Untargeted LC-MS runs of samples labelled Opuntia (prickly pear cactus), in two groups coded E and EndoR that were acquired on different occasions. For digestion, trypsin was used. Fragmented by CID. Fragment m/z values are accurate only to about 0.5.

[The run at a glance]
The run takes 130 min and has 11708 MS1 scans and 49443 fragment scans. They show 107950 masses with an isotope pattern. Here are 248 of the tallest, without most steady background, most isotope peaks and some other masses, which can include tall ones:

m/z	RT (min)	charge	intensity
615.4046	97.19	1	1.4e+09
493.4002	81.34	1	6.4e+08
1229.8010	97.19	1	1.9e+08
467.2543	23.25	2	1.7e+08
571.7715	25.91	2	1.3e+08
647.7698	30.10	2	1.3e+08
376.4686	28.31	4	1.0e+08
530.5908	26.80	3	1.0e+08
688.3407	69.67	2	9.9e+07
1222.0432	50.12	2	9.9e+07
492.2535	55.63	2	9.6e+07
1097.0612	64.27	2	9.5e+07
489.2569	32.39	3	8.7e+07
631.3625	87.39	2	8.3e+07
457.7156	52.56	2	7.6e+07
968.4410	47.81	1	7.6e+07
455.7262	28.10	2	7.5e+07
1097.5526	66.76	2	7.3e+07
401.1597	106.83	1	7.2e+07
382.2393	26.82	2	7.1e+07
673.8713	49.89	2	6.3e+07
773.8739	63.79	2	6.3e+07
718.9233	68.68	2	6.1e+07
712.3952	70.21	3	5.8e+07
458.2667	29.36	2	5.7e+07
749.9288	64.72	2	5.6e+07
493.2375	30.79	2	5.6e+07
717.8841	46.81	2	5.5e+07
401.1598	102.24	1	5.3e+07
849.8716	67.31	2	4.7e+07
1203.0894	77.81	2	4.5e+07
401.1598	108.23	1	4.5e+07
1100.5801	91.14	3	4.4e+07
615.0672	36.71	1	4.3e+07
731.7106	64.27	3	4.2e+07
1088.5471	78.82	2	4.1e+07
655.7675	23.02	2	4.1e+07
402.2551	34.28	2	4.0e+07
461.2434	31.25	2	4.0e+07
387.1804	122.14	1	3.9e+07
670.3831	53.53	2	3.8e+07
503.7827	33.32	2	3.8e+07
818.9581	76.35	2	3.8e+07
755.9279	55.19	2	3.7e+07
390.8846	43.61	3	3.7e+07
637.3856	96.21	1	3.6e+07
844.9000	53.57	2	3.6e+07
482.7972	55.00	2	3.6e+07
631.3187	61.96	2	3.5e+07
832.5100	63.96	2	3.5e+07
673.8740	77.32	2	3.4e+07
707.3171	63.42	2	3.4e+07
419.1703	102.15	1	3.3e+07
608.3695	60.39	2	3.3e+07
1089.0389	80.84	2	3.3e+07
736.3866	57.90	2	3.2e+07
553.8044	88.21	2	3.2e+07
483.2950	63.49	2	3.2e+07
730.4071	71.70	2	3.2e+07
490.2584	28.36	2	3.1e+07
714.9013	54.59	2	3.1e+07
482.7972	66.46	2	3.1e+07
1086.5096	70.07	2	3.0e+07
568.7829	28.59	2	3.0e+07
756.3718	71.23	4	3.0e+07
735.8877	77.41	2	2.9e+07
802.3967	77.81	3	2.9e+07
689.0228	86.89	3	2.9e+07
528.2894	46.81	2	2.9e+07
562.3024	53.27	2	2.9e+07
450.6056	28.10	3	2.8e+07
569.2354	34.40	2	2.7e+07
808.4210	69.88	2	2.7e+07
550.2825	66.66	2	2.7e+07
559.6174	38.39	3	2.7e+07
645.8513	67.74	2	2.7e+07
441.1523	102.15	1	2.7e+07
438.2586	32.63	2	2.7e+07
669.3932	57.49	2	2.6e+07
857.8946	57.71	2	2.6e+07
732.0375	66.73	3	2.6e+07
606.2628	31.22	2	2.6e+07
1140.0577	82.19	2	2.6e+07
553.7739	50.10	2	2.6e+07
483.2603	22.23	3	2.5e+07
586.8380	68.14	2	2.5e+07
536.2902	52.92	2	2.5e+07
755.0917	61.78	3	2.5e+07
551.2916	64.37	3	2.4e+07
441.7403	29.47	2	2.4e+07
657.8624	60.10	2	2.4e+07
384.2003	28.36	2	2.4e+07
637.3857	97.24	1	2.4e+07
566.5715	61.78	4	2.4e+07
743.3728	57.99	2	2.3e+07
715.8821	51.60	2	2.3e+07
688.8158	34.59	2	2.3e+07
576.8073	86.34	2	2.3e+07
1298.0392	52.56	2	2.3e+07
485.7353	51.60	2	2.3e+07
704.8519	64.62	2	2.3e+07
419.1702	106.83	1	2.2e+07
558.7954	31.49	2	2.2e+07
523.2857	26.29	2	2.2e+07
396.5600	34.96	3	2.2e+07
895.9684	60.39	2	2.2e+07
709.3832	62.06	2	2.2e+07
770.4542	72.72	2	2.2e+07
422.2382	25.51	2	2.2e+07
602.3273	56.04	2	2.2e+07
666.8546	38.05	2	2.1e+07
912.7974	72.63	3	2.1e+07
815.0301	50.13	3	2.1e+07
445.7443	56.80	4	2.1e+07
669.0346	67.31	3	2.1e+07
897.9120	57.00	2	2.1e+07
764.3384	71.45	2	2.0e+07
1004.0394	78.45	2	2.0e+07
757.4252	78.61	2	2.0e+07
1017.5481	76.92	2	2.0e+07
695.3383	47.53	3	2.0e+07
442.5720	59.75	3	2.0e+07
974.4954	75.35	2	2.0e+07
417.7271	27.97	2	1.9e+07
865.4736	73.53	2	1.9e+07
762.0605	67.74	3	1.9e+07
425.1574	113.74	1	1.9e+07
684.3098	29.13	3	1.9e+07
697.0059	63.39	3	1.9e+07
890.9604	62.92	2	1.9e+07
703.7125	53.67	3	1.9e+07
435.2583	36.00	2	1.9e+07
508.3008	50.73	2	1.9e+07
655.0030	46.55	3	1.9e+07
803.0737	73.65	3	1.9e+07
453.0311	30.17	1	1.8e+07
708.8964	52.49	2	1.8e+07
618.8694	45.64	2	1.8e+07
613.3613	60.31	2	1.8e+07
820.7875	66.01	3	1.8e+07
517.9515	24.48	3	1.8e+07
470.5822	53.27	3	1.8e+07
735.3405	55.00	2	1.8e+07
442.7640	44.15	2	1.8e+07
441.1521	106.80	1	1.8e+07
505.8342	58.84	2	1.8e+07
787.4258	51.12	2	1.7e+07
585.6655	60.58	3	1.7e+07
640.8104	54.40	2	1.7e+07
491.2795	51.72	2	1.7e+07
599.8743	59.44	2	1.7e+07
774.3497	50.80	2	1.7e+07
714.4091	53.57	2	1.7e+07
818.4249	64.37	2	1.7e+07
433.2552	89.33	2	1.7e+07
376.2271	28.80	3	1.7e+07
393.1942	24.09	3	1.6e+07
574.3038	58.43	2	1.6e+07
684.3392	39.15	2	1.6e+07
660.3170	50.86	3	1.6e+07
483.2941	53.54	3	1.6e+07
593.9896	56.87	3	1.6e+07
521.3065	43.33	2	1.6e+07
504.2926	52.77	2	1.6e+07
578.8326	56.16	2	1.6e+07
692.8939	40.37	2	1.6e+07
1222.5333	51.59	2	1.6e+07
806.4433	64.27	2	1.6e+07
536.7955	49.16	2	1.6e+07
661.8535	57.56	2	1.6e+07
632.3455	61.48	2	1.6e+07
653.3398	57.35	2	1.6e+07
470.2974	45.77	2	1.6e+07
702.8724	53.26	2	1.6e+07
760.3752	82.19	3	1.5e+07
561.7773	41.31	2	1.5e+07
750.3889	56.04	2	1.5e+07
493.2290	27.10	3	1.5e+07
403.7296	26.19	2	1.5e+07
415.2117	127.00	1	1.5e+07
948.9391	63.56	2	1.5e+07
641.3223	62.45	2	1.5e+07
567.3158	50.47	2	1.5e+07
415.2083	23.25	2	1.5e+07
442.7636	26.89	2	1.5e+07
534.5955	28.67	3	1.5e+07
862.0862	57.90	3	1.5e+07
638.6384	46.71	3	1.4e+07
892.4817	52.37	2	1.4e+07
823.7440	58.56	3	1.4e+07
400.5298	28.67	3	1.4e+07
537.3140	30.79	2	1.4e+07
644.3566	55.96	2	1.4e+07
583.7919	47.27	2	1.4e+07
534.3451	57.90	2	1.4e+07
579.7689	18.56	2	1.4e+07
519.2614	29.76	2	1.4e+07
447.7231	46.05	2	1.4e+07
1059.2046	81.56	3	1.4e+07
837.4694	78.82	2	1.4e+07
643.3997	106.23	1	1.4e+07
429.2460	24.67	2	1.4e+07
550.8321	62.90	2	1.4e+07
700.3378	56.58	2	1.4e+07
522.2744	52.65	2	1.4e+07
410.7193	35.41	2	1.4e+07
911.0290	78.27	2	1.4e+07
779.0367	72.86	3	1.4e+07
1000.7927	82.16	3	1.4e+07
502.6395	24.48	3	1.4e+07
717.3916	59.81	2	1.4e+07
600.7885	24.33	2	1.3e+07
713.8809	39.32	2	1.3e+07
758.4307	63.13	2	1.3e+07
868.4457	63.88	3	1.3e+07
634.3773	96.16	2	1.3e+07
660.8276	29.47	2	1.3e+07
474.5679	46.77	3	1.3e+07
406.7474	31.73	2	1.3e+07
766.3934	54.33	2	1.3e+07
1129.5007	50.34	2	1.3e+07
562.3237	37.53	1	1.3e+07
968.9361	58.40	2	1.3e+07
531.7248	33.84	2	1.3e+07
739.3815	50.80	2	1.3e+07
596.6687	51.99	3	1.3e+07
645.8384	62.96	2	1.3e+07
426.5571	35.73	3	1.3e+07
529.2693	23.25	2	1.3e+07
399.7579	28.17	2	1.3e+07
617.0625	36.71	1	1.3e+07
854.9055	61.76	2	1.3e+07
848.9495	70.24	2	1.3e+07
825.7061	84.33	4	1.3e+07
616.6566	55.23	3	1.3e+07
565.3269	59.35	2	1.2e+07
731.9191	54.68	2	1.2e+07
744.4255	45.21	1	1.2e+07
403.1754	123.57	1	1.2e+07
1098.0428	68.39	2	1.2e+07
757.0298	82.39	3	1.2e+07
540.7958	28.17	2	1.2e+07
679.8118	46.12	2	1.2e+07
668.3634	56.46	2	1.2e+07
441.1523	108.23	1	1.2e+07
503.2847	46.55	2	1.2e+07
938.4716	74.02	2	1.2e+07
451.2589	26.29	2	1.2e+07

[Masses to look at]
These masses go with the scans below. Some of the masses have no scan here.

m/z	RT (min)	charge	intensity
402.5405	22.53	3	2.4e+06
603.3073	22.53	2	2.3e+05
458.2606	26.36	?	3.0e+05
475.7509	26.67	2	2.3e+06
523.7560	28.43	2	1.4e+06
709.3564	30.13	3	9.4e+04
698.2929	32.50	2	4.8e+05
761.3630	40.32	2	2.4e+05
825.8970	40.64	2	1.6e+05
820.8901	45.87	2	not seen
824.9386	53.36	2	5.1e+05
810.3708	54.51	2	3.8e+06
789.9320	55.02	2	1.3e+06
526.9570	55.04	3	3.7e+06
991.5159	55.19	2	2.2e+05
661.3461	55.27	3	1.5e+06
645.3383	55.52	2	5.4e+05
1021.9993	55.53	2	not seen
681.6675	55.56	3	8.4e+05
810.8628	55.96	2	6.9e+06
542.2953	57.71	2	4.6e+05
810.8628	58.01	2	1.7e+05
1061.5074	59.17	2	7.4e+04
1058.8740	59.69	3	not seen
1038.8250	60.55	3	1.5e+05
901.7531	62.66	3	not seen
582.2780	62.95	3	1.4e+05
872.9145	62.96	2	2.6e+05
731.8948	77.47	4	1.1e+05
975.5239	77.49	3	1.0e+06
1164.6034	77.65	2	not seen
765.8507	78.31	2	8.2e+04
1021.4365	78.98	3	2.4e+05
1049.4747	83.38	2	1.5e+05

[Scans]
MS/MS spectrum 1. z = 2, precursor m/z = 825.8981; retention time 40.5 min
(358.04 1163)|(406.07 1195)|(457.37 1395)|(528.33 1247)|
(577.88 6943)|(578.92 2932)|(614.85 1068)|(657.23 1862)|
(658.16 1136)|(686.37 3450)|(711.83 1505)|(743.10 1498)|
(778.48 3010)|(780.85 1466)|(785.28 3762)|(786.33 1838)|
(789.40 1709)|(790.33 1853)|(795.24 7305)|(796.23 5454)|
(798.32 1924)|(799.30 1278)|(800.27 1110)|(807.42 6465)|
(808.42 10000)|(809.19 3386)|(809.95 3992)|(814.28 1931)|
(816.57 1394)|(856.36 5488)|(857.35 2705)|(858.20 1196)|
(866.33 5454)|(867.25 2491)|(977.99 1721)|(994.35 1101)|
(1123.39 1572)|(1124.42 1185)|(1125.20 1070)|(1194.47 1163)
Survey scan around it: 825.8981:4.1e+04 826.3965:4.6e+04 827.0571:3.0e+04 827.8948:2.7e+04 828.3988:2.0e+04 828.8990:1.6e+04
Peaks accounted for: 358.04: b3, 406.07: y4, 528.33: b5, 657.23: b6, 711.83: y13^2, 785.28: b7, 786.33: b7 isotope, 795.24: y7, 856.36: b8, 857.35: b8 isotope, 866.33: y8, 867.25: y8 isotope, 994.35: y9, 1123.39: y10, 1124.42: y10 isotope, 1194.47: y11
Rank 1: DIEVAEQAPEYSATK, 99%

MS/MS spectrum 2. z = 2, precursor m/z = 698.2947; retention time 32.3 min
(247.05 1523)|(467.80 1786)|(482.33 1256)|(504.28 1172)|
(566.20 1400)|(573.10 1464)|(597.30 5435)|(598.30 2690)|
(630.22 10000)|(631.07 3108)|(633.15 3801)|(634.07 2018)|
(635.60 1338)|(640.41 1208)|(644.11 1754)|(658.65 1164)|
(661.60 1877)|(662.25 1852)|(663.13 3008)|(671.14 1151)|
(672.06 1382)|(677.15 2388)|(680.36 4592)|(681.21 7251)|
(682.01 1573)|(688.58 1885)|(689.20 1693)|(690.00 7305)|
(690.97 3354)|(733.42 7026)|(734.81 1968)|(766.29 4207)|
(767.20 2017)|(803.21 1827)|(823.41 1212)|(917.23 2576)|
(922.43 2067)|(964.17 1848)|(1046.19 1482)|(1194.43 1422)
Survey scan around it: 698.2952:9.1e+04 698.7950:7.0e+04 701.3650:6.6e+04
Peaks accounted for: 566.20: b5, 597.30: y10^2, 630.22: y5, 631.07: y5 isotope, 633.15: y11^2, 677.15: b6-18, 689.20: prec-18^2, 766.29: b7, 767.20: b7 isotope, 917.23: y8, 1046.19: y9
Rank 1: MAFESEAPQDDR, 99%

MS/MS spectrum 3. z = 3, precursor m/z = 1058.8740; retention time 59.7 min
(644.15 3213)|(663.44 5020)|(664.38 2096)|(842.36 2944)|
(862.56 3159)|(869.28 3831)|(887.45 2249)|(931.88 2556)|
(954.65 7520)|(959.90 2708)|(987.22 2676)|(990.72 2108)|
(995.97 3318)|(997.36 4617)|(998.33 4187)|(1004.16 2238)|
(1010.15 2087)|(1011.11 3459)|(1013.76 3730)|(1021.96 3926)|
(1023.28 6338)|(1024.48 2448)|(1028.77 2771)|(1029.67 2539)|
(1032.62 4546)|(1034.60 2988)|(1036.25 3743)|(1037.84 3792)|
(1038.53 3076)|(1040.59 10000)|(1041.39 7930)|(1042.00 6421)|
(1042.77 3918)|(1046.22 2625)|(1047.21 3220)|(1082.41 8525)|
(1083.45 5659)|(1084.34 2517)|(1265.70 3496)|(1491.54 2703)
Peaks accounted for: 644.15: y6, 842.36: b18^2, 931.88: y23^2, 995.97: y25^2, 1011.11: b22^2, 1082.41: y12, 1083.45: y12 isotope, 1265.70: b29^2, 1491.54: y17
Rank 1: RNVEDLIMNVGAGGGGAAPVAAAPAGAAAPAAEEK via the M+1 peak, 60% / something else, 40%

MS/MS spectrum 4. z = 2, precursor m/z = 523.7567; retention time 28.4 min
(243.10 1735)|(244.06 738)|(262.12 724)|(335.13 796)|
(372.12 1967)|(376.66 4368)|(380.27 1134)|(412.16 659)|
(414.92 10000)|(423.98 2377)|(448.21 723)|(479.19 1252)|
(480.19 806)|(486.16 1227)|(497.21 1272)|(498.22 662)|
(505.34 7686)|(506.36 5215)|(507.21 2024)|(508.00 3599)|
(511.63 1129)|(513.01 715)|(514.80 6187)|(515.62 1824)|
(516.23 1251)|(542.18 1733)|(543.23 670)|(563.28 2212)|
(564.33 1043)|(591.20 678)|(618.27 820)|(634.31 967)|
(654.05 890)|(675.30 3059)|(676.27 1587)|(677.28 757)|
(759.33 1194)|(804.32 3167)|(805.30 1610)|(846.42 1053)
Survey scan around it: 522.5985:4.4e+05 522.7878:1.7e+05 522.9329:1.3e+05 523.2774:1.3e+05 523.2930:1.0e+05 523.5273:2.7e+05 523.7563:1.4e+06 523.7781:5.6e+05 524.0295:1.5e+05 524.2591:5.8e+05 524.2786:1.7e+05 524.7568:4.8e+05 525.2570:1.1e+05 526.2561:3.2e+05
Peaks accounted for: 243.10: b3, 335.13: y2, 372.12: b4, 412.16: b5-17, 448.21: y3, 505.34: y4, 514.80: prec-18^2, 542.18: b6, 543.23: b6 isotope, 618.27: y5, 675.30: y6, 676.27: y6 isotope, 804.32: y7, 805.30: y7 isotope
Rank 1: NGAQ[Deamidated]GIGLC[Carbamidomethyl]R, 60% / N[Deamidated]GAQGIGLC[Carbamidomethyl]R, 35%
Too few site-determining ions to place the modification firmly.

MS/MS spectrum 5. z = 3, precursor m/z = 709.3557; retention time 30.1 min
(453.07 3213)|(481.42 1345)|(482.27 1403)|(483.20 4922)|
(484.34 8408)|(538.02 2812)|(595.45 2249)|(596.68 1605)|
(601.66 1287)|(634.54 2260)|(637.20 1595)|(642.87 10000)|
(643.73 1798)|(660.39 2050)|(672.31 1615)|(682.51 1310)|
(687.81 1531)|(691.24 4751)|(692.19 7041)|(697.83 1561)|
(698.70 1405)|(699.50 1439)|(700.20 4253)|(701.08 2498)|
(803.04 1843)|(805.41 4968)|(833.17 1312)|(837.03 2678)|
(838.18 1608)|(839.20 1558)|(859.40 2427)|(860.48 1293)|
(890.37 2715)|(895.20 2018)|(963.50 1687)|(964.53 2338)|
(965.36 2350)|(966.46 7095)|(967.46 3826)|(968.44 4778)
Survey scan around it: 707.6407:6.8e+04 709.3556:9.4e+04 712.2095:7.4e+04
Peaks accounted for: 481.42: y8^2, 538.02: y9^2, 595.45: y10^2, 642.87: y17^3, 700.20: b13^2, 803.04: y14^2, 833.17: b15^2, 859.40: y15^2, 890.37: y7, 895.20: y16^2, 963.50: y17^2
Rank 1: LSHALGDKDDIAYQHDLSK, 99%

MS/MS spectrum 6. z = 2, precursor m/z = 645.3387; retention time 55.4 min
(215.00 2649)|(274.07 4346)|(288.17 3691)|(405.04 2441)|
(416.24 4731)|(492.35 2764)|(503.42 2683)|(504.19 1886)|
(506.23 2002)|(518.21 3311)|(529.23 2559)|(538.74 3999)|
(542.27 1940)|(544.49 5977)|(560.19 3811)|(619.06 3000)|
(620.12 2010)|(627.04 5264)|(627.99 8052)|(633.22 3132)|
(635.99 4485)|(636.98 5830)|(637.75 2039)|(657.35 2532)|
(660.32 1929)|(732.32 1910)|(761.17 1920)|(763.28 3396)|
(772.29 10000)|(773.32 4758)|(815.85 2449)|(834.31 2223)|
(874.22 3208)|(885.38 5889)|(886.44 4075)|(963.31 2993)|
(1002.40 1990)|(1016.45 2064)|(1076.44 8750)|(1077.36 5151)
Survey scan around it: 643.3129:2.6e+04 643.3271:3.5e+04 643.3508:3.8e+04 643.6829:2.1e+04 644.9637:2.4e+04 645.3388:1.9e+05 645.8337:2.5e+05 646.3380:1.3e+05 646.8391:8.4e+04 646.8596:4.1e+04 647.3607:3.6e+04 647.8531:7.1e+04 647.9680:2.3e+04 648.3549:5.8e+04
Peaks accounted for: 274.07: b3, 288.17: y2, 405.04: b4, 416.24: y3, 518.21: b5, 529.23: y4, 544.49: y9^2, 633.22: b6, 635.99: prec-18^2, 657.35: y5, 761.17: b7, 772.29: y6, 773.32: y6 isotope, 885.38: y7, 886.44: y7 isotope, 1002.40: b9, 1016.45: y8
Rank 1: MAAMIDQLQIR, 99%

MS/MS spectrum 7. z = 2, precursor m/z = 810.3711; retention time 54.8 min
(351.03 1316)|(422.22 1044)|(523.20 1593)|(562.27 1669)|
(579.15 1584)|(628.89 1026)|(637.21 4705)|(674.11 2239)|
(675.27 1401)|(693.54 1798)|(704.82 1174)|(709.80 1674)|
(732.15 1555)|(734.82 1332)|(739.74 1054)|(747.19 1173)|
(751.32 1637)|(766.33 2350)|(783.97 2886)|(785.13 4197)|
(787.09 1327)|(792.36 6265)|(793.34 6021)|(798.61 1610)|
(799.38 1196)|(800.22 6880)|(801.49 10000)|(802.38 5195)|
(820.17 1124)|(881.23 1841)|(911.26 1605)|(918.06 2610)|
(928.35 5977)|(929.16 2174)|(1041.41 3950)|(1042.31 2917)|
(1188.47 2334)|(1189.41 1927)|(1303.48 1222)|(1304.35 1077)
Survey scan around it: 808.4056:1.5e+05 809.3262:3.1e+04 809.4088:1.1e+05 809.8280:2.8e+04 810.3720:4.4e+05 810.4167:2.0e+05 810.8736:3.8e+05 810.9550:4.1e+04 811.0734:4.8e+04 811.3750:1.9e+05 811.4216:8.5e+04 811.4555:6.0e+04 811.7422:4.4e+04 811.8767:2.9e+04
Peaks accounted for: 351.03: y3, 523.20: y5, 562.27: b5-17, 579.15: b5, 637.21: y6, 792.36: a7, 800.22: y7, 801.49: prec-18^2, 820.17: b7, 911.26: y8-17, 928.35: y8, 929.16: y8 isotope, 1041.41: y9, 1042.31: y9 isotope, 1188.47: y10, 1189.41: y10 isotope, 1303.48: y11, 1304.35: y11 isotope
Rank 1: TNTDFLQYNGDGFK, 99%

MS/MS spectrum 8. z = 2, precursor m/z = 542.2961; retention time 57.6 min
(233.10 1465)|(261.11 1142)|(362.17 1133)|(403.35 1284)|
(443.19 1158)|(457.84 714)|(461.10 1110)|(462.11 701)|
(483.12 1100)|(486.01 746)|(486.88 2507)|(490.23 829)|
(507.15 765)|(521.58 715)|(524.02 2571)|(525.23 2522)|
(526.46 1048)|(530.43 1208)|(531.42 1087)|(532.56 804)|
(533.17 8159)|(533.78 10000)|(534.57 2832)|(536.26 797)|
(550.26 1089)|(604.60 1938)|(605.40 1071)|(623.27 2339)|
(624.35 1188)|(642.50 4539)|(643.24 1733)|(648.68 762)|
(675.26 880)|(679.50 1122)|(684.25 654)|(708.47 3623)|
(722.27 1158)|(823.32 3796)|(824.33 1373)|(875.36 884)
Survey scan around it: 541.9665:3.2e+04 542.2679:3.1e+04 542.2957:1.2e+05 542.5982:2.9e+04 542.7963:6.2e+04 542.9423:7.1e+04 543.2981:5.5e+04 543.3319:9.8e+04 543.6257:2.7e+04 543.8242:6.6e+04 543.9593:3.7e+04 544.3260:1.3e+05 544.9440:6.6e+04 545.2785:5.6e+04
Peaks accounted for: 233.10: a2, 261.11: b2, 362.17: b3, 443.19: b4-18, 461.10: b4, 486.01: y8^2, 507.15: y4-17, 524.02: y4, 533.17: prec-18^2, 623.27: y5, 624.35: y5 isotope, 675.26: b6, 722.27: y6, 823.32: y7, 824.33: y7 isotope
Rank 1: LFTVVDSFR, 95%

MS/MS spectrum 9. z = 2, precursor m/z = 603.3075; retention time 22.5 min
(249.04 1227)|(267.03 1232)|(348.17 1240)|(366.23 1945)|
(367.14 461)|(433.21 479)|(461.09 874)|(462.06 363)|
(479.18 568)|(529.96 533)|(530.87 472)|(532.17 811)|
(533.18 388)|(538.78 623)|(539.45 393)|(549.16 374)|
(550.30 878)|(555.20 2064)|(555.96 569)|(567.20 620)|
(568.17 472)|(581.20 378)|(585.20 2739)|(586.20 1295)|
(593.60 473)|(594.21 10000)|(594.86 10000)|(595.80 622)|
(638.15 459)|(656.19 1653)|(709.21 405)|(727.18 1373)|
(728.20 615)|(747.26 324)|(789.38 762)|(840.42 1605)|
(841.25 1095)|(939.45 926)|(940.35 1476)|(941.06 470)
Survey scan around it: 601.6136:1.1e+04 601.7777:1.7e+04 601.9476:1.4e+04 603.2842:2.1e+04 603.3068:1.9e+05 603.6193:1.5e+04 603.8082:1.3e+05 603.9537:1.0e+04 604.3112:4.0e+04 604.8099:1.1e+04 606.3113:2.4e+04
Peaks accounted for: 249.04: b2-18, 267.03: b2, 348.17: b3-18, 366.23: b3, 367.14: b3 isotope, 461.09: b4-18, 462.06: b4-18 isotope, 479.18: b4, 532.17: b5-18, 533.18: b5-18 isotope, 538.78: y9^2, 550.30: b5, 581.20: y4-18, 594.21: prec-18^2, 638.15: y5-18, 656.19: y5, 709.21: y6-18, 727.18: y6, 728.20: y6 isotope, 840.42: y7, 841.25: y7 isotope, 939.45: y8
Rank 1: EHVIAGWEHK, 99%

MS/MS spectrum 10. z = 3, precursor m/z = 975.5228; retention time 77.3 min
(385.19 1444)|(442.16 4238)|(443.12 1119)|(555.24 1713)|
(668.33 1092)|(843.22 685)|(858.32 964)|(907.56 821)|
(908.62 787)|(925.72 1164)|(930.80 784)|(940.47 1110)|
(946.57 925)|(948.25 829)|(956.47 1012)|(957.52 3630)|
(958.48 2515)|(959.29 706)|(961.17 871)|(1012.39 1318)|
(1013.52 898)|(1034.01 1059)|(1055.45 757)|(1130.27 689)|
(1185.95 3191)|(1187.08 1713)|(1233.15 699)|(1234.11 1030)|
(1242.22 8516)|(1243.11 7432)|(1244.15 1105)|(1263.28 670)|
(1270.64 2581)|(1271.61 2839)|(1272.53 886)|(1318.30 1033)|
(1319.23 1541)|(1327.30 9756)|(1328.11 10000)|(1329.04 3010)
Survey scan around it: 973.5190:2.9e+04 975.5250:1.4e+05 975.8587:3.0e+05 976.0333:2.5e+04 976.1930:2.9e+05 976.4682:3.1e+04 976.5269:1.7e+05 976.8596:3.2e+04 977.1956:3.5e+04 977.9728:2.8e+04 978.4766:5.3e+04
Peaks accounted for: 385.19: y3, 442.16: y4, 443.12: y4 isotope, 555.24: y5, 668.33: y6, 843.22: b16^2, 858.32: b7, 907.56: b17^2, 1012.39: y9 or b9, 1034.01: y20^2, 1185.95: b22^2, 1233.15: b23-18^2, 1242.22: b23^2, 1270.64: b24^2, 1318.30: b25-18^2, 1327.30: b25^2
Rank 1: VIQFLEKPGGADLEGMQVDTQILGLPR, 90%

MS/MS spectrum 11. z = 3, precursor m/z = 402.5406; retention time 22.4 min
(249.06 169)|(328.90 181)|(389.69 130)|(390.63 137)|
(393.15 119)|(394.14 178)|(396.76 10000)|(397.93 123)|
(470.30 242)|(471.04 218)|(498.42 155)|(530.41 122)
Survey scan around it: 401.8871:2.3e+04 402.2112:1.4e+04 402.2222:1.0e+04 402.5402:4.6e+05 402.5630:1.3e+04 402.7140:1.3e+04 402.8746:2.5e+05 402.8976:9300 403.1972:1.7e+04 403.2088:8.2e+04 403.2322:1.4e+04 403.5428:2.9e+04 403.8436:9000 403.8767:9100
Peaks accounted for: 396.76: prec-18^3, 470.30: y8^2
Rank 1: EHVIAGWEHK, 90%

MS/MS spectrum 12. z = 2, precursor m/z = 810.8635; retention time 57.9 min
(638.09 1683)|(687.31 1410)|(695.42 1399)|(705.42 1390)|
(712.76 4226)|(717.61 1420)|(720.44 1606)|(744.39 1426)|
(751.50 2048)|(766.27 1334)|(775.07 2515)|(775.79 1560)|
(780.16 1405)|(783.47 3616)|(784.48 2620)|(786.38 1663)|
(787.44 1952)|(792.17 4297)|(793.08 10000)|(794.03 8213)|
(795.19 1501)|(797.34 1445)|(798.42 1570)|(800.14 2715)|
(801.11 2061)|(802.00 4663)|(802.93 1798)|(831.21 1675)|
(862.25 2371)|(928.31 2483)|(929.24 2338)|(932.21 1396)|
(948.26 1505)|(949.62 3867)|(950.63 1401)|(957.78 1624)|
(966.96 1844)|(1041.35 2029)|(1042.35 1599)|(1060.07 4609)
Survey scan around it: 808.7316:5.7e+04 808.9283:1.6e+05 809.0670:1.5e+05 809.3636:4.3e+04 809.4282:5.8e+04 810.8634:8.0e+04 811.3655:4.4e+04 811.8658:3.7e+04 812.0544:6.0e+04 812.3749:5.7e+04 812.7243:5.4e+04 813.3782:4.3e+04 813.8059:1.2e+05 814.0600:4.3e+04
Peaks accounted for: 638.09: y6, 802.00: prec-18^2
Rank 1: TNTDFLQYN[Deamidated]GDGFK, 40% / something else, 60%

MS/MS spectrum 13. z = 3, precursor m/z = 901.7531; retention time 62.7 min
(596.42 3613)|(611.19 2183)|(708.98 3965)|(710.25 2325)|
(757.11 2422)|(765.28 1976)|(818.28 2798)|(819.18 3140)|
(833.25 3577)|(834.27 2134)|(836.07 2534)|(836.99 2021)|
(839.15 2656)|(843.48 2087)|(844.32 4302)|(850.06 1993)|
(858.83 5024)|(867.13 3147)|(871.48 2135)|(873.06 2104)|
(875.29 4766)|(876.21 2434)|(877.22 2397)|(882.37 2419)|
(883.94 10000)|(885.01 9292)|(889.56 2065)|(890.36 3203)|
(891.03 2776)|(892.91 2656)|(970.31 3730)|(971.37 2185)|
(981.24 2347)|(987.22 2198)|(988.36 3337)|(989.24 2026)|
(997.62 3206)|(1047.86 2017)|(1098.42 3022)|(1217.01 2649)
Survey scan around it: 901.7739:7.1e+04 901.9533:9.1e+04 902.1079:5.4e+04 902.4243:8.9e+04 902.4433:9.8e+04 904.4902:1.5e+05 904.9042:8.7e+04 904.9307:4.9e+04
Peaks accounted for: 596.42: y10^2, 757.11: b14^2, 818.28: y7, 850.06: y15-18^2, 858.83: y15^2, 987.22: b9, 1217.01: b22^2
Rank 1: NDNSHGTNFPDSPEPIYGTQFLPR, 85% / something else, 15%

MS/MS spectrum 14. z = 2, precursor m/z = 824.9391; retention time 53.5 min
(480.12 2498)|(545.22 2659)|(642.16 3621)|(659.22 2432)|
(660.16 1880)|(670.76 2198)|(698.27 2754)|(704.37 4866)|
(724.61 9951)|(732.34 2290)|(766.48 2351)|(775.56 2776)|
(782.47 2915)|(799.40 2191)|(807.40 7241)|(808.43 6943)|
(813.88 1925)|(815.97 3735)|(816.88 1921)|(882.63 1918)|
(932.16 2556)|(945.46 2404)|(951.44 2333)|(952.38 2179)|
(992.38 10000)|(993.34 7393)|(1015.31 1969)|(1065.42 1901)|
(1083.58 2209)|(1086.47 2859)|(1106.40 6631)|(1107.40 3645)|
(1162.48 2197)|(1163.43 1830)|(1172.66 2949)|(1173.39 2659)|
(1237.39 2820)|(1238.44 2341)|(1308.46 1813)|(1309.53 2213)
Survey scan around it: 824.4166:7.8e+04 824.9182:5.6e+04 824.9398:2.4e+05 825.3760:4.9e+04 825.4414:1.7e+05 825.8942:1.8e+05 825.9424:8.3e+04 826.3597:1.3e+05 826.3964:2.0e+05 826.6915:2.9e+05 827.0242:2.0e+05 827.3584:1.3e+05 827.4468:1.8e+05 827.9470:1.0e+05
Peaks accounted for: 698.27: b6, 782.47: b7-17, 799.40: b7, 815.97: prec-18^2, 945.46: b8-17, 951.44: y8
Rank 1: YGLNHITYLIEQGK, 60% / something else, 40%

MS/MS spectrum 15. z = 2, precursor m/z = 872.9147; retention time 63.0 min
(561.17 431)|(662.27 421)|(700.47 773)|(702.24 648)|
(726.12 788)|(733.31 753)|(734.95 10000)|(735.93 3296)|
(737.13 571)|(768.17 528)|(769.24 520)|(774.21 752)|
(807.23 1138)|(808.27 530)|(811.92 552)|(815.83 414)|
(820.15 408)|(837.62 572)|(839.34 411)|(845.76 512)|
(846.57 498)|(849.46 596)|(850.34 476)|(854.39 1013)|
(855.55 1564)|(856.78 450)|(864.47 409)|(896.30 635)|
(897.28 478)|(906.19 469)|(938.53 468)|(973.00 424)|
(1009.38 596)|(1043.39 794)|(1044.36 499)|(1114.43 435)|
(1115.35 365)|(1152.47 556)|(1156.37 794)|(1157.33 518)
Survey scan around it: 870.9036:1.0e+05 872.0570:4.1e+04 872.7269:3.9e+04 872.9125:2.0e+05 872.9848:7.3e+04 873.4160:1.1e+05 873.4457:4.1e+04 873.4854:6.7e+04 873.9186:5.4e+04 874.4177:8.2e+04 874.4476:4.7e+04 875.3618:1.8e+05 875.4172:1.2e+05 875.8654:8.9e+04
Peaks accounted for: 561.17: y5, 662.27: y6, 702.24: b6, 733.31: y7, 734.95: y13^2, 849.46: b7, 896.30: y8, 1043.39: y9, 1044.36: y9 isotope, 1114.43: y10, 1115.35: y10 isotope
Rank 1: FEPEQAFYATAESVR, 99%

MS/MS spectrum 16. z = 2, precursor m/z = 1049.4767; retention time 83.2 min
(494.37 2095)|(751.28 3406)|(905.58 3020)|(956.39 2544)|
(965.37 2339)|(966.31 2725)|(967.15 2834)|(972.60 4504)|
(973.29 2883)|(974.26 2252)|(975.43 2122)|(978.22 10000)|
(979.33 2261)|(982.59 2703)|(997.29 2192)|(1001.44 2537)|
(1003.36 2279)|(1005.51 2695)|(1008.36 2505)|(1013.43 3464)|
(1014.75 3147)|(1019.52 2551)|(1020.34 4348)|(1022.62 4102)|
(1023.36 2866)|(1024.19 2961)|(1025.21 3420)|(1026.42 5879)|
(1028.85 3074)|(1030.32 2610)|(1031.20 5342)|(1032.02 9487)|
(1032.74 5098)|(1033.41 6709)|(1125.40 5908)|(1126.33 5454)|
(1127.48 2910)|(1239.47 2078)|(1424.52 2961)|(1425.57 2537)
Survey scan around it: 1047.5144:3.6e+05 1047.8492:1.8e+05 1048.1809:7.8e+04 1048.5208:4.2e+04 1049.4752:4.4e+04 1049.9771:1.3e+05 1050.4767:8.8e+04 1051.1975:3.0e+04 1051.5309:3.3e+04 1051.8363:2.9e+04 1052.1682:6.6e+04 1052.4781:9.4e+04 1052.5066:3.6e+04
Peaks accounted for: 494.37: y4, 751.28: y6, 956.39: y17^2, 965.37: y8, 973.29: b9, 974.26: b9 isotope, 1125.40: y9, 1424.52: y12, 1425.57: y12 isotope
Rank 1: WDVASDDALC[Carbamidomethyl]TLQEAFEK, 90%

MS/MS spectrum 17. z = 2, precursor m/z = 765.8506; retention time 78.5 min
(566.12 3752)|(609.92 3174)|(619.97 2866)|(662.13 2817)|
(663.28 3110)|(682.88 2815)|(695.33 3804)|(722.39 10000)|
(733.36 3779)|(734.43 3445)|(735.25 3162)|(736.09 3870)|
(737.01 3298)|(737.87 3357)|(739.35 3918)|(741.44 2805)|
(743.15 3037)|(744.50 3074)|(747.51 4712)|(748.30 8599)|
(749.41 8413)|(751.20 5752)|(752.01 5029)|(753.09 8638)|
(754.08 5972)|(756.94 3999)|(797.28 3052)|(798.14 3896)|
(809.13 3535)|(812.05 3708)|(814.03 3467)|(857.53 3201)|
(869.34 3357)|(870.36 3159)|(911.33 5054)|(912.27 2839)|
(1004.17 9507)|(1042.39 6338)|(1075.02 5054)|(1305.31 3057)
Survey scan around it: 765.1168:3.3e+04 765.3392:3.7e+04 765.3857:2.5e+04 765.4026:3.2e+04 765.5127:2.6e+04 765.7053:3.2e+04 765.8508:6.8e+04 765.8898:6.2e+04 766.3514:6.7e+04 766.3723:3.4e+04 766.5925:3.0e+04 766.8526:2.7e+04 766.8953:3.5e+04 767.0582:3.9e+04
Peaks accounted for: 619.97: b5, 756.94: prec-18^2, 911.33: y8, 912.27: y8 isotope, 1042.39: y9
Rank 1: ILDFMDWGDYGAK, 90%

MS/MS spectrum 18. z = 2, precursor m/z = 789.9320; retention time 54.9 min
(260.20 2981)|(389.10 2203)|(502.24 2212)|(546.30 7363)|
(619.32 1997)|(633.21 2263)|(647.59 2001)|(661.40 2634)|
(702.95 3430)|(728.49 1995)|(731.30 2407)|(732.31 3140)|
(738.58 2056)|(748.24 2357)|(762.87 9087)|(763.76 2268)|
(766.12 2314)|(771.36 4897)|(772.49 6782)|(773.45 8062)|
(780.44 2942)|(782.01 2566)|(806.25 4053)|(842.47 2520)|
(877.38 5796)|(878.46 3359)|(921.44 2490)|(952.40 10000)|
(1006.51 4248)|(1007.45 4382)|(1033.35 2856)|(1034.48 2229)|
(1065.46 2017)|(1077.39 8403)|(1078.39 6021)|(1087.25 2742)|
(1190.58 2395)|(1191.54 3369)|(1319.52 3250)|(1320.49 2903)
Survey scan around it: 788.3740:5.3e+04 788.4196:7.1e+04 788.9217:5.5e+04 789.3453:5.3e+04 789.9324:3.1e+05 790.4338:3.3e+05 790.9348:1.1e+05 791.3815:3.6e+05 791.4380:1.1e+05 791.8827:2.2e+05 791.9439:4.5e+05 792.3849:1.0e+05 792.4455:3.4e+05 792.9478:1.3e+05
Peaks accounted for: 260.20: y2 or b2, 389.10: b3, 502.24: b4, 546.30: y5, 773.45: b7, 806.25: y7, 877.38: y8, 878.46: y8 isotope, 1006.51: y9, 1033.35: b9, 1034.48: b9 isotope, 1077.39: y10, 1078.39: y10 isotope, 1190.58: y11, 1319.52: y12 or b12
Rank 1: MKEIAEAFLGQTIK, 99%

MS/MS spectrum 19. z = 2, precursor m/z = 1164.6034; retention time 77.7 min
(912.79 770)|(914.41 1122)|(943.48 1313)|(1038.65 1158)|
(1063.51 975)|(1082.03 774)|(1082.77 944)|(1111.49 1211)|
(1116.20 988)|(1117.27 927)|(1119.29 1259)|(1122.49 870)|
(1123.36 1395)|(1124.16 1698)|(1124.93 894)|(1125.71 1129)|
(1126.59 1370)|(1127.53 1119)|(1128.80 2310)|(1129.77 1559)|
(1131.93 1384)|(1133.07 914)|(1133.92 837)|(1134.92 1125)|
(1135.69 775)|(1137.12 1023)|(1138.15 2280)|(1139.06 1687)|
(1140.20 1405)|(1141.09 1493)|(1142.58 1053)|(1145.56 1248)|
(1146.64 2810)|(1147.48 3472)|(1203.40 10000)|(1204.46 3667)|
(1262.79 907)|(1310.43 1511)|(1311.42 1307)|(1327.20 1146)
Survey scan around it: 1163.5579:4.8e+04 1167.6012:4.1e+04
Peaks accounted for: 914.41: y9, 1126.59: y11, 1127.53: y11 isotope
Rank 1: LAAGEPDFDTPSVIAEAGINAIR via the M+1 peak, 50% / something else, 50%

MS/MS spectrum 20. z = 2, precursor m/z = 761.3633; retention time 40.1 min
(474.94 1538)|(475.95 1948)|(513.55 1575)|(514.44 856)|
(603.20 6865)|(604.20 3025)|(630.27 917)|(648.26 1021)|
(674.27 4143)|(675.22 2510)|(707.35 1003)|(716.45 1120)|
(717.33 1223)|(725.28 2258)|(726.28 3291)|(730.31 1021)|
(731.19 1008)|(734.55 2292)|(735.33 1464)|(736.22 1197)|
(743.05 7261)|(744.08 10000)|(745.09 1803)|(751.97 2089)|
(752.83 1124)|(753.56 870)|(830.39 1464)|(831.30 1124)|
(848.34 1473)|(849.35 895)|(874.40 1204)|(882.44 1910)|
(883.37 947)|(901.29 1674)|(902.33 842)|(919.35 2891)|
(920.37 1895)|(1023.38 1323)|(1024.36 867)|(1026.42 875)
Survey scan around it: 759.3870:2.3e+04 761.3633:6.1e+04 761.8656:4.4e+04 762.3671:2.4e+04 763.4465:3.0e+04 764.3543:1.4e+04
Peaks accounted for: 603.20: y5, 604.20: y5 isotope, 630.27: b7-18, 648.26: b7, 674.27: y6, 717.33: b8-18, 830.39: b9-18, 848.34: b9, 849.35: b9 isotope, 874.40: y8, 901.29: b10-18, 902.33: b10-18 isotope, 919.35: b10, 920.37: b10 isotope
Rank 1: TAFEAGASLAPEDSR, 90%

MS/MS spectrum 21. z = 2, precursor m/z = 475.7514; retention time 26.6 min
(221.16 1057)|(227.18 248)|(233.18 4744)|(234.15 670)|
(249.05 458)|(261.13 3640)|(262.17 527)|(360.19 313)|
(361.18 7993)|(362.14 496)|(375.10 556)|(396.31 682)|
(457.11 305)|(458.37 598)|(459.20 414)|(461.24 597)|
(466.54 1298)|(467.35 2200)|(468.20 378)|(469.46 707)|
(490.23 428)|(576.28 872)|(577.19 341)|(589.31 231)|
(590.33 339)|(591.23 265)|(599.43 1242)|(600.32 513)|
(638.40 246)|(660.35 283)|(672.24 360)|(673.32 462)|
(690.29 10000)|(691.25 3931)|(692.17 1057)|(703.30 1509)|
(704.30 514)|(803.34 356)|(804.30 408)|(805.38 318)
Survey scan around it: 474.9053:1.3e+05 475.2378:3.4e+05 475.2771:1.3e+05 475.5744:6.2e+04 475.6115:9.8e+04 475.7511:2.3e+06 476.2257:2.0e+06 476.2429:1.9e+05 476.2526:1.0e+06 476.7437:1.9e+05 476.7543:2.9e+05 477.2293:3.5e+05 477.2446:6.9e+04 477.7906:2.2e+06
Peaks accounted for: 233.18: a2, 261.13: y2 or b2, 360.19: y3, 375.10: b3, 461.24: y4, 466.54: prec-18^2, 490.23: b4, 576.28: y5, 577.19: y5 isotope, 591.23: b5, 690.29: y6, 691.25: y6 isotope, 803.34: y7, 804.30: b7
Rank 1: FLNDTVNK, 99%

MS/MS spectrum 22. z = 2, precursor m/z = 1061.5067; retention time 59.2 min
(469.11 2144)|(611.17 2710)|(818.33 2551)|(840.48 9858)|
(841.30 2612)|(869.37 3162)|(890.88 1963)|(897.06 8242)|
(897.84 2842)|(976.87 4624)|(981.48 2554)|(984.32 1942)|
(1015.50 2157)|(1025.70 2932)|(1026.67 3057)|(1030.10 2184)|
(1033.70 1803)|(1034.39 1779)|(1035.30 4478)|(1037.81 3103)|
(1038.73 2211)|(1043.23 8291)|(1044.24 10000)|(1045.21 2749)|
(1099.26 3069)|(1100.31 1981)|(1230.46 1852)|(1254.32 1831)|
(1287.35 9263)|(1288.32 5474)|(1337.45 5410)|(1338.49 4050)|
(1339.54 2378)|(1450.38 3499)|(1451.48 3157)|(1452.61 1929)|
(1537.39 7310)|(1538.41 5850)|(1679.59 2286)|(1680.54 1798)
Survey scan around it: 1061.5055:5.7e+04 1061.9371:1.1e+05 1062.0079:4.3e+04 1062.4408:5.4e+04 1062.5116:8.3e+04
Peaks accounted for: 611.17: y5, 840.48: y14^2, 897.06: y15^2, 981.48: y8, 1337.45: y11, 1338.49: y11 isotope, 1679.59: y14, 1680.54: y14 isotope
Rank 1: [Acetyl]-ATDLPMNPQMEQIHGEIR, 90%

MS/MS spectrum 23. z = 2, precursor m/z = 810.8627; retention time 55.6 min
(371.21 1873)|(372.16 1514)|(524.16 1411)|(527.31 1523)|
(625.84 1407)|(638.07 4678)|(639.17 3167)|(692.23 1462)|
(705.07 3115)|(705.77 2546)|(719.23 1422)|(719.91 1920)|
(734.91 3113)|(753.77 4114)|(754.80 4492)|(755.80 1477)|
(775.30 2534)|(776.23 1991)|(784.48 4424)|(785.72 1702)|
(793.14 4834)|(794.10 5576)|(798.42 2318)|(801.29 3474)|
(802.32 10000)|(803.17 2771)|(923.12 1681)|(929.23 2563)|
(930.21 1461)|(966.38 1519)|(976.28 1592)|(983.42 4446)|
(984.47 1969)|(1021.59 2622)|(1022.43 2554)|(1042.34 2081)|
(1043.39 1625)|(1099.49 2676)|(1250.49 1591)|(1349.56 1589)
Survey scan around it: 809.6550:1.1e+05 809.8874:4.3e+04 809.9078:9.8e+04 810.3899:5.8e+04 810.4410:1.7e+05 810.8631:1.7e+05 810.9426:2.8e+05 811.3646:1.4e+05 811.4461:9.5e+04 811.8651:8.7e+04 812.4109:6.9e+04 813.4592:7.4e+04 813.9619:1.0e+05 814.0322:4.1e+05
Peaks accounted for: -
Rank 1: no peptide assigned

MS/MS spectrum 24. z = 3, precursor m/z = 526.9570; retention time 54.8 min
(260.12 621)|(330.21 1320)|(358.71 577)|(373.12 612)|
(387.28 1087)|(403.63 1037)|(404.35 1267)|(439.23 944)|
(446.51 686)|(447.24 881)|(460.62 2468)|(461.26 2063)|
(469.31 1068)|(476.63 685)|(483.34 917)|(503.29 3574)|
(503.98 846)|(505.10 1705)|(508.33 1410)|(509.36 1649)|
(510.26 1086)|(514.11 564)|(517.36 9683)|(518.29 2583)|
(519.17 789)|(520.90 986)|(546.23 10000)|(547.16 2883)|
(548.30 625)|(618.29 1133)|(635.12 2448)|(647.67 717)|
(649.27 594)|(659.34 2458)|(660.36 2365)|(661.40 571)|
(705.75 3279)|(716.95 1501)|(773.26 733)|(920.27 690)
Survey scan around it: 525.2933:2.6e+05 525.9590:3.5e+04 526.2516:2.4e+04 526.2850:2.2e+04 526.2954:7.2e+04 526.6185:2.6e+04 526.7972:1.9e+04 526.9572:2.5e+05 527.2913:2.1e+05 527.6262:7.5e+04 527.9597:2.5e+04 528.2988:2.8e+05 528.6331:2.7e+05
Peaks accounted for: 330.21: y6^2, 387.28: b7^2, 403.63: y7^2, 439.23: y8^2, 460.62: b8^2, 483.34: y13^3, 503.29: y9^2, 508.33: b9-18^2, 517.36: b9^2, 546.23: y5, 547.16: y5 isotope, 659.34: y6, 716.95: b13^2, 773.26: b7, 920.27: b8
Rank 1: MKEIAEAFLGQTIK, 99%

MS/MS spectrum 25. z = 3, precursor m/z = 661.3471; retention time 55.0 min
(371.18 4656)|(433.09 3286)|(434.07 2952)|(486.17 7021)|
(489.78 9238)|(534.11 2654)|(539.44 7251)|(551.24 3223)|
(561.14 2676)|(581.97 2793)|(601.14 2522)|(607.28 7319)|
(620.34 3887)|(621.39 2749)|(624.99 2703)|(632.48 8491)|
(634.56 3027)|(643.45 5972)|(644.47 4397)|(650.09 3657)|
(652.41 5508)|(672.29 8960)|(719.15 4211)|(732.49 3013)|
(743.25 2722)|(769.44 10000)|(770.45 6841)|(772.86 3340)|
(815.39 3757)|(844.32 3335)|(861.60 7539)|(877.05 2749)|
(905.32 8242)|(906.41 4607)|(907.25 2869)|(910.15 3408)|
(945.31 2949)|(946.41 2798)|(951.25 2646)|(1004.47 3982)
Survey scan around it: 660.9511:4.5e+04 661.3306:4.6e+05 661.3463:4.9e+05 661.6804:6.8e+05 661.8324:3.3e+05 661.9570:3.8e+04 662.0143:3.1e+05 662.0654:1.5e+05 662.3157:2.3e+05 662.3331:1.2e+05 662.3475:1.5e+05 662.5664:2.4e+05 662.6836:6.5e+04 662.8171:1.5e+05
Peaks accounted for: 433.09: b8^2, 489.78: b9^2, 539.44: b10^2, 620.34: y6, 632.48: b12^2, 719.15: y7, 732.49: b14^2, 769.44: y15^2, 861.60: y17^2, 905.32: y9, 906.41: y9 isotope, 910.15: y18^2, 1004.47: y10
Rank 1: YPALPGHEIVGEVTEVGSK, 99%

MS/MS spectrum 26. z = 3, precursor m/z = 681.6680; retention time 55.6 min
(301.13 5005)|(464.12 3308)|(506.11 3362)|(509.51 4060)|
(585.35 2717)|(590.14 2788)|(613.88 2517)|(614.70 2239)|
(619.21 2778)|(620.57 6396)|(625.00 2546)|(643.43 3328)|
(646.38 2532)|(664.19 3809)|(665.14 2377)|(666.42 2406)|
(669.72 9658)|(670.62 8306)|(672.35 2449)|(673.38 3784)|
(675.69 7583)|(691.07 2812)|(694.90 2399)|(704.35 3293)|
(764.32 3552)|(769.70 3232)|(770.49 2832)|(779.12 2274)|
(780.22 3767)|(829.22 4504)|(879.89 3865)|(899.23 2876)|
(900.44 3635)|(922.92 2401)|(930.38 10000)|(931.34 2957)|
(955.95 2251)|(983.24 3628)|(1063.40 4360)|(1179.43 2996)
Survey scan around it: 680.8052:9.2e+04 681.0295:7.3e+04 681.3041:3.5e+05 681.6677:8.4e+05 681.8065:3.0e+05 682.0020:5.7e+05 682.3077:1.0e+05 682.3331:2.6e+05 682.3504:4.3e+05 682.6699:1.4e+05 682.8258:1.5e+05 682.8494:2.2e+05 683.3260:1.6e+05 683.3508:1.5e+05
Peaks accounted for: 506.11: y4, 619.21: y5, 620.57: y16^3, 643.43: y11^2, 672.35: y6-18, 675.69: prec-18^3, 691.07: y12-18^2, 764.32: y13^2, 769.70: b14^2, 829.22: y14^2, 879.89: y15^2, 930.38: y16^2, 955.95: b17^2
Rank 1: ALTTEEIDEHLTAISERD, 99%

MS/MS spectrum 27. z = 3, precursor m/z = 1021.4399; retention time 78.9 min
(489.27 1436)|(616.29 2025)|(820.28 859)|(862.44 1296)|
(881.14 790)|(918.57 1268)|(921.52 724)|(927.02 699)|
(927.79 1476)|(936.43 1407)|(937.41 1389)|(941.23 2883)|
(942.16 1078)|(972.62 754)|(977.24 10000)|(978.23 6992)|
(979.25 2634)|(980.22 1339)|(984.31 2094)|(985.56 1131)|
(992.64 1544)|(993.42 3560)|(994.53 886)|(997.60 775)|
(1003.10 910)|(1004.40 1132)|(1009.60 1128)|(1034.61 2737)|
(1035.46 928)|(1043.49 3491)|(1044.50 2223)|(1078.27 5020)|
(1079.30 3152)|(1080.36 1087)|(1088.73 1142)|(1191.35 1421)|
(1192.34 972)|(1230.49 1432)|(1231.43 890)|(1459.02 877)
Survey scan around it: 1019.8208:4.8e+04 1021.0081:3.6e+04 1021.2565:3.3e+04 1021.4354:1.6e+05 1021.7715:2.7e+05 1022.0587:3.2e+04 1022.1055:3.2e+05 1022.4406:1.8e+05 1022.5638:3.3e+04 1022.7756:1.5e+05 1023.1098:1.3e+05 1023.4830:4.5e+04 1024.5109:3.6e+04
Peaks accounted for: 489.27: y8^2, 927.02: b15-18^2, 936.43: b15^2, 977.24: y8, 978.23: y8 isotope, 992.64: y17^2 or b16^2, 1043.49: b17^2, 1078.27: y9 or b8, 1191.35: y10 or y20^2, 1459.02: b24^2
Rank 1: MSLWYEHMGMLDDDFLTPESEEC[Carbamidomethyl]VK, 90%

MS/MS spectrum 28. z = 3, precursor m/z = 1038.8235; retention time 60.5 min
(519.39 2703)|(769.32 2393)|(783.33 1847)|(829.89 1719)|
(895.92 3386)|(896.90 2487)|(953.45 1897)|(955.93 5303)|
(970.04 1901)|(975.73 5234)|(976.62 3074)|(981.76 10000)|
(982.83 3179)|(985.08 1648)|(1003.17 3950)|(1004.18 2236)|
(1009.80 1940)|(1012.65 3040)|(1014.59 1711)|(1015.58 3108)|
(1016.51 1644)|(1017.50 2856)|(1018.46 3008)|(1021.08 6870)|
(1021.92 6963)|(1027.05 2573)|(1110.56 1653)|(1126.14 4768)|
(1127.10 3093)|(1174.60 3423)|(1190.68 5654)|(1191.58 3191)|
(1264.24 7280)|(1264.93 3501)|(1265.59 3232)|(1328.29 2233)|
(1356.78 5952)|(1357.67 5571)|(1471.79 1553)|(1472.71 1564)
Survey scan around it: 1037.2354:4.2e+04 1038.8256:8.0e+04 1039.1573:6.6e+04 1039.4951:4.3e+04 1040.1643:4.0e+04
Peaks accounted for: 519.39: y8^2, 783.33: y13^2, 981.76: y25^3, 1015.58: y26^3, 1018.46: y17^2, 1126.14: y19^2, 1190.68: y20^2, 1264.24: y21^2, 1328.29: y22^2, 1356.78: y23^2, 1471.79: y25^2
Rank 1: ATTEGQFESQEELVDSNVLPYC[Carbamidomethyl]NIDKK, 90%

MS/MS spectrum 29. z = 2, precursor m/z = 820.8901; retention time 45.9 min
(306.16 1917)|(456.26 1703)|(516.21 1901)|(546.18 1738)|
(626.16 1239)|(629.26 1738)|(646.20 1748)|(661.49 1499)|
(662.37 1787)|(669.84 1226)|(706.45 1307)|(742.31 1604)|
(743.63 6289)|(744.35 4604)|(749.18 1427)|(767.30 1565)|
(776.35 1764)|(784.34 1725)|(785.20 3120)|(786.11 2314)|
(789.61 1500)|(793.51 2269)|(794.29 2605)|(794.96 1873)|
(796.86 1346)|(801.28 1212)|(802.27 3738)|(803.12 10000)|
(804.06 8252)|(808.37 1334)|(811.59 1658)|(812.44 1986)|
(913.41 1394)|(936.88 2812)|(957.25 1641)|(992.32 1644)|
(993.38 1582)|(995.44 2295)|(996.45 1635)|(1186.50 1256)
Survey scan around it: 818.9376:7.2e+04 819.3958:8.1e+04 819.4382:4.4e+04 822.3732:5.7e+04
Peaks accounted for: 516.21: y4, 629.26: y5, 646.20: b6, 669.84: y13^2, 801.28: b8-17, 995.44: y9, 996.45: y9 isotope
Rank 1: [Acetyl]-MEASNAGDGHIVEIR, 90%

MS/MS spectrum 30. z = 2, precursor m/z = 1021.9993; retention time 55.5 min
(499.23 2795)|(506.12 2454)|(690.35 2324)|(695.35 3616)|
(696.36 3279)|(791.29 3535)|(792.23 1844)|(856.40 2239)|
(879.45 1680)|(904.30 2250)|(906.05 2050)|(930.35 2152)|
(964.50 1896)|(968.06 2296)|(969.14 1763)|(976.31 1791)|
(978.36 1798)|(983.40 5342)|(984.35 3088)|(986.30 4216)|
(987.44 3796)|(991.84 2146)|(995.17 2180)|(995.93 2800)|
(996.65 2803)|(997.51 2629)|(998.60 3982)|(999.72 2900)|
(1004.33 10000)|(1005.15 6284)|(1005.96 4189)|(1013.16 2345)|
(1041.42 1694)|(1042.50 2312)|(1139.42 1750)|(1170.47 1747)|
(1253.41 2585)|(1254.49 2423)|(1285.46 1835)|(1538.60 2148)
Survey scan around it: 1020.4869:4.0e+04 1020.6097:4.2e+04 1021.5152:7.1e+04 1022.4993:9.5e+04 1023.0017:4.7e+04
The same neutral mass as scan 26, in a different charge state and at about the same time. Shared peaks include that scan's y4, y15^2 and y16^2.
Peaks accounted for: 506.12: y4, 690.35: y6, 791.29: y7, 792.23: y7 isotope, 879.45: y15^2, 904.30: y8, 930.35: y16^2, 986.30: y17^2, 1013.16: prec-18^2, 1041.42: y9, 1139.42: b10, 1170.47: y10, 1285.46: y11
Rank 1: ALTTEEIDEHLTAISERD, 99%

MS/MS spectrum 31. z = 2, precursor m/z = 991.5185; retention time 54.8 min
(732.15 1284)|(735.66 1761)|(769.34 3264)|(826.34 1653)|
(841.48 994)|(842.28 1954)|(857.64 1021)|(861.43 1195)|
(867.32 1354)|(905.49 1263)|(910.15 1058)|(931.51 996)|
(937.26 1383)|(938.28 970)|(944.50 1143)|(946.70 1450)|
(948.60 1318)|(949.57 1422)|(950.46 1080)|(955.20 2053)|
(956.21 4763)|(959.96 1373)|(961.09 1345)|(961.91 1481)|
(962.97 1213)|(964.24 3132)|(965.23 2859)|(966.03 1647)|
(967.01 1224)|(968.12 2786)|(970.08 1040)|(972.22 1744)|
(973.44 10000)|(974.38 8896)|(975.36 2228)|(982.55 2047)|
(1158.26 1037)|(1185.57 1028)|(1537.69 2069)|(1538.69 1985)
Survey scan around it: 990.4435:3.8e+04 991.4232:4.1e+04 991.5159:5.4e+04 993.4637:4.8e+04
The same neutral mass as scan 25, at another charge and at about the same time. The peaks in common include scan 25's y9, y15^2, y17^2 and y18^2.
Peaks accounted for: 769.34: y15^2, 861.43: y17^2, 905.49: y9, 910.15: y18^2, 982.55: prec-18^2, 1537.69: y15, 1538.69: y15 isotope
Rank 1: YPALPGHEIVGEVTEVGSK, 90%

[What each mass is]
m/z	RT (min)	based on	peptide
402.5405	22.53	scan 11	EHVIAGWEHK
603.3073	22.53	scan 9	EHVIAGWEHK
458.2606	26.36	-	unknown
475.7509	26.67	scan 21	FLNDTVNK
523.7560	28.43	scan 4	NGAQ[Deamidated]GIGLC[Carbamidomethyl]R (site uncertain)
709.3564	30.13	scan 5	LSHALGDKDDIAYQHDLSK
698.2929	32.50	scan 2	MAFESEAPQDDR
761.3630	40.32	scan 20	TAFEAGASLAPEDSR
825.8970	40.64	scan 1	DIEVAEQAPEYSATK
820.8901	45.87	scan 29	[Acetyl]-MEASNAGDGHIVEIR
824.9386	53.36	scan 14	YGLNHITYLIEQGK (uncertain)
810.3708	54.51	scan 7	TNTDFLQYNGDGFK
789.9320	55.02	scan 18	MKEIAEAFLGQTIK
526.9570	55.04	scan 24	MKEIAEAFLGQTIK
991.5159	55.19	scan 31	YPALPGHEIVGEVTEVGSK
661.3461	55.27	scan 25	YPALPGHEIVGEVTEVGSK
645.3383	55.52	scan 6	MAAMIDQLQIR
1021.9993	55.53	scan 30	ALTTEEIDEHLTAISERD
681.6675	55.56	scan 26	ALTTEEIDEHLTAISERD
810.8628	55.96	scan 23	unknown
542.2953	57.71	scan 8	LFTVVDSFR
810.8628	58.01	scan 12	TNTDFLQYN[Deamidated]GDGFK (only a guess)
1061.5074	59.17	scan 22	[Acetyl]-ATDLPMNPQMEQIHGEIR
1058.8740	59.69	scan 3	RNVEDLIMNVGAGGGGAAPVAAAPAGAAAPAAEEK via the M+1 peak (uncertain)
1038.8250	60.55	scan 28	ATTEGQFESQEELVDSNVLPYC[Carbamidomethyl]NIDKK
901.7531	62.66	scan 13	NDNSHGTNFPDSPEPIYGTQFLPR
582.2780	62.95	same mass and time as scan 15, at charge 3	FEPEQAFYATAESVR
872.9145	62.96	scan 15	FEPEQAFYATAESVR
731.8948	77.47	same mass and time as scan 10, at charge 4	VIQFLEKPGGADLEGMQVDTQILGLPR
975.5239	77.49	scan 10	VIQFLEKPGGADLEGMQVDTQILGLPR
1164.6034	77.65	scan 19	LAAGEPDFDTPSVIAEAGINAIR via the M+1 peak (uncertain)
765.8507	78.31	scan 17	ILDFMDWGDYGAK
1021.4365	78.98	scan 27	MSLWYEHMGMLDDDFLTPESEEC[Carbamidomethyl]VK
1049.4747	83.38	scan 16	WDVASDDALC[Carbamidomethyl]TLQEAFEK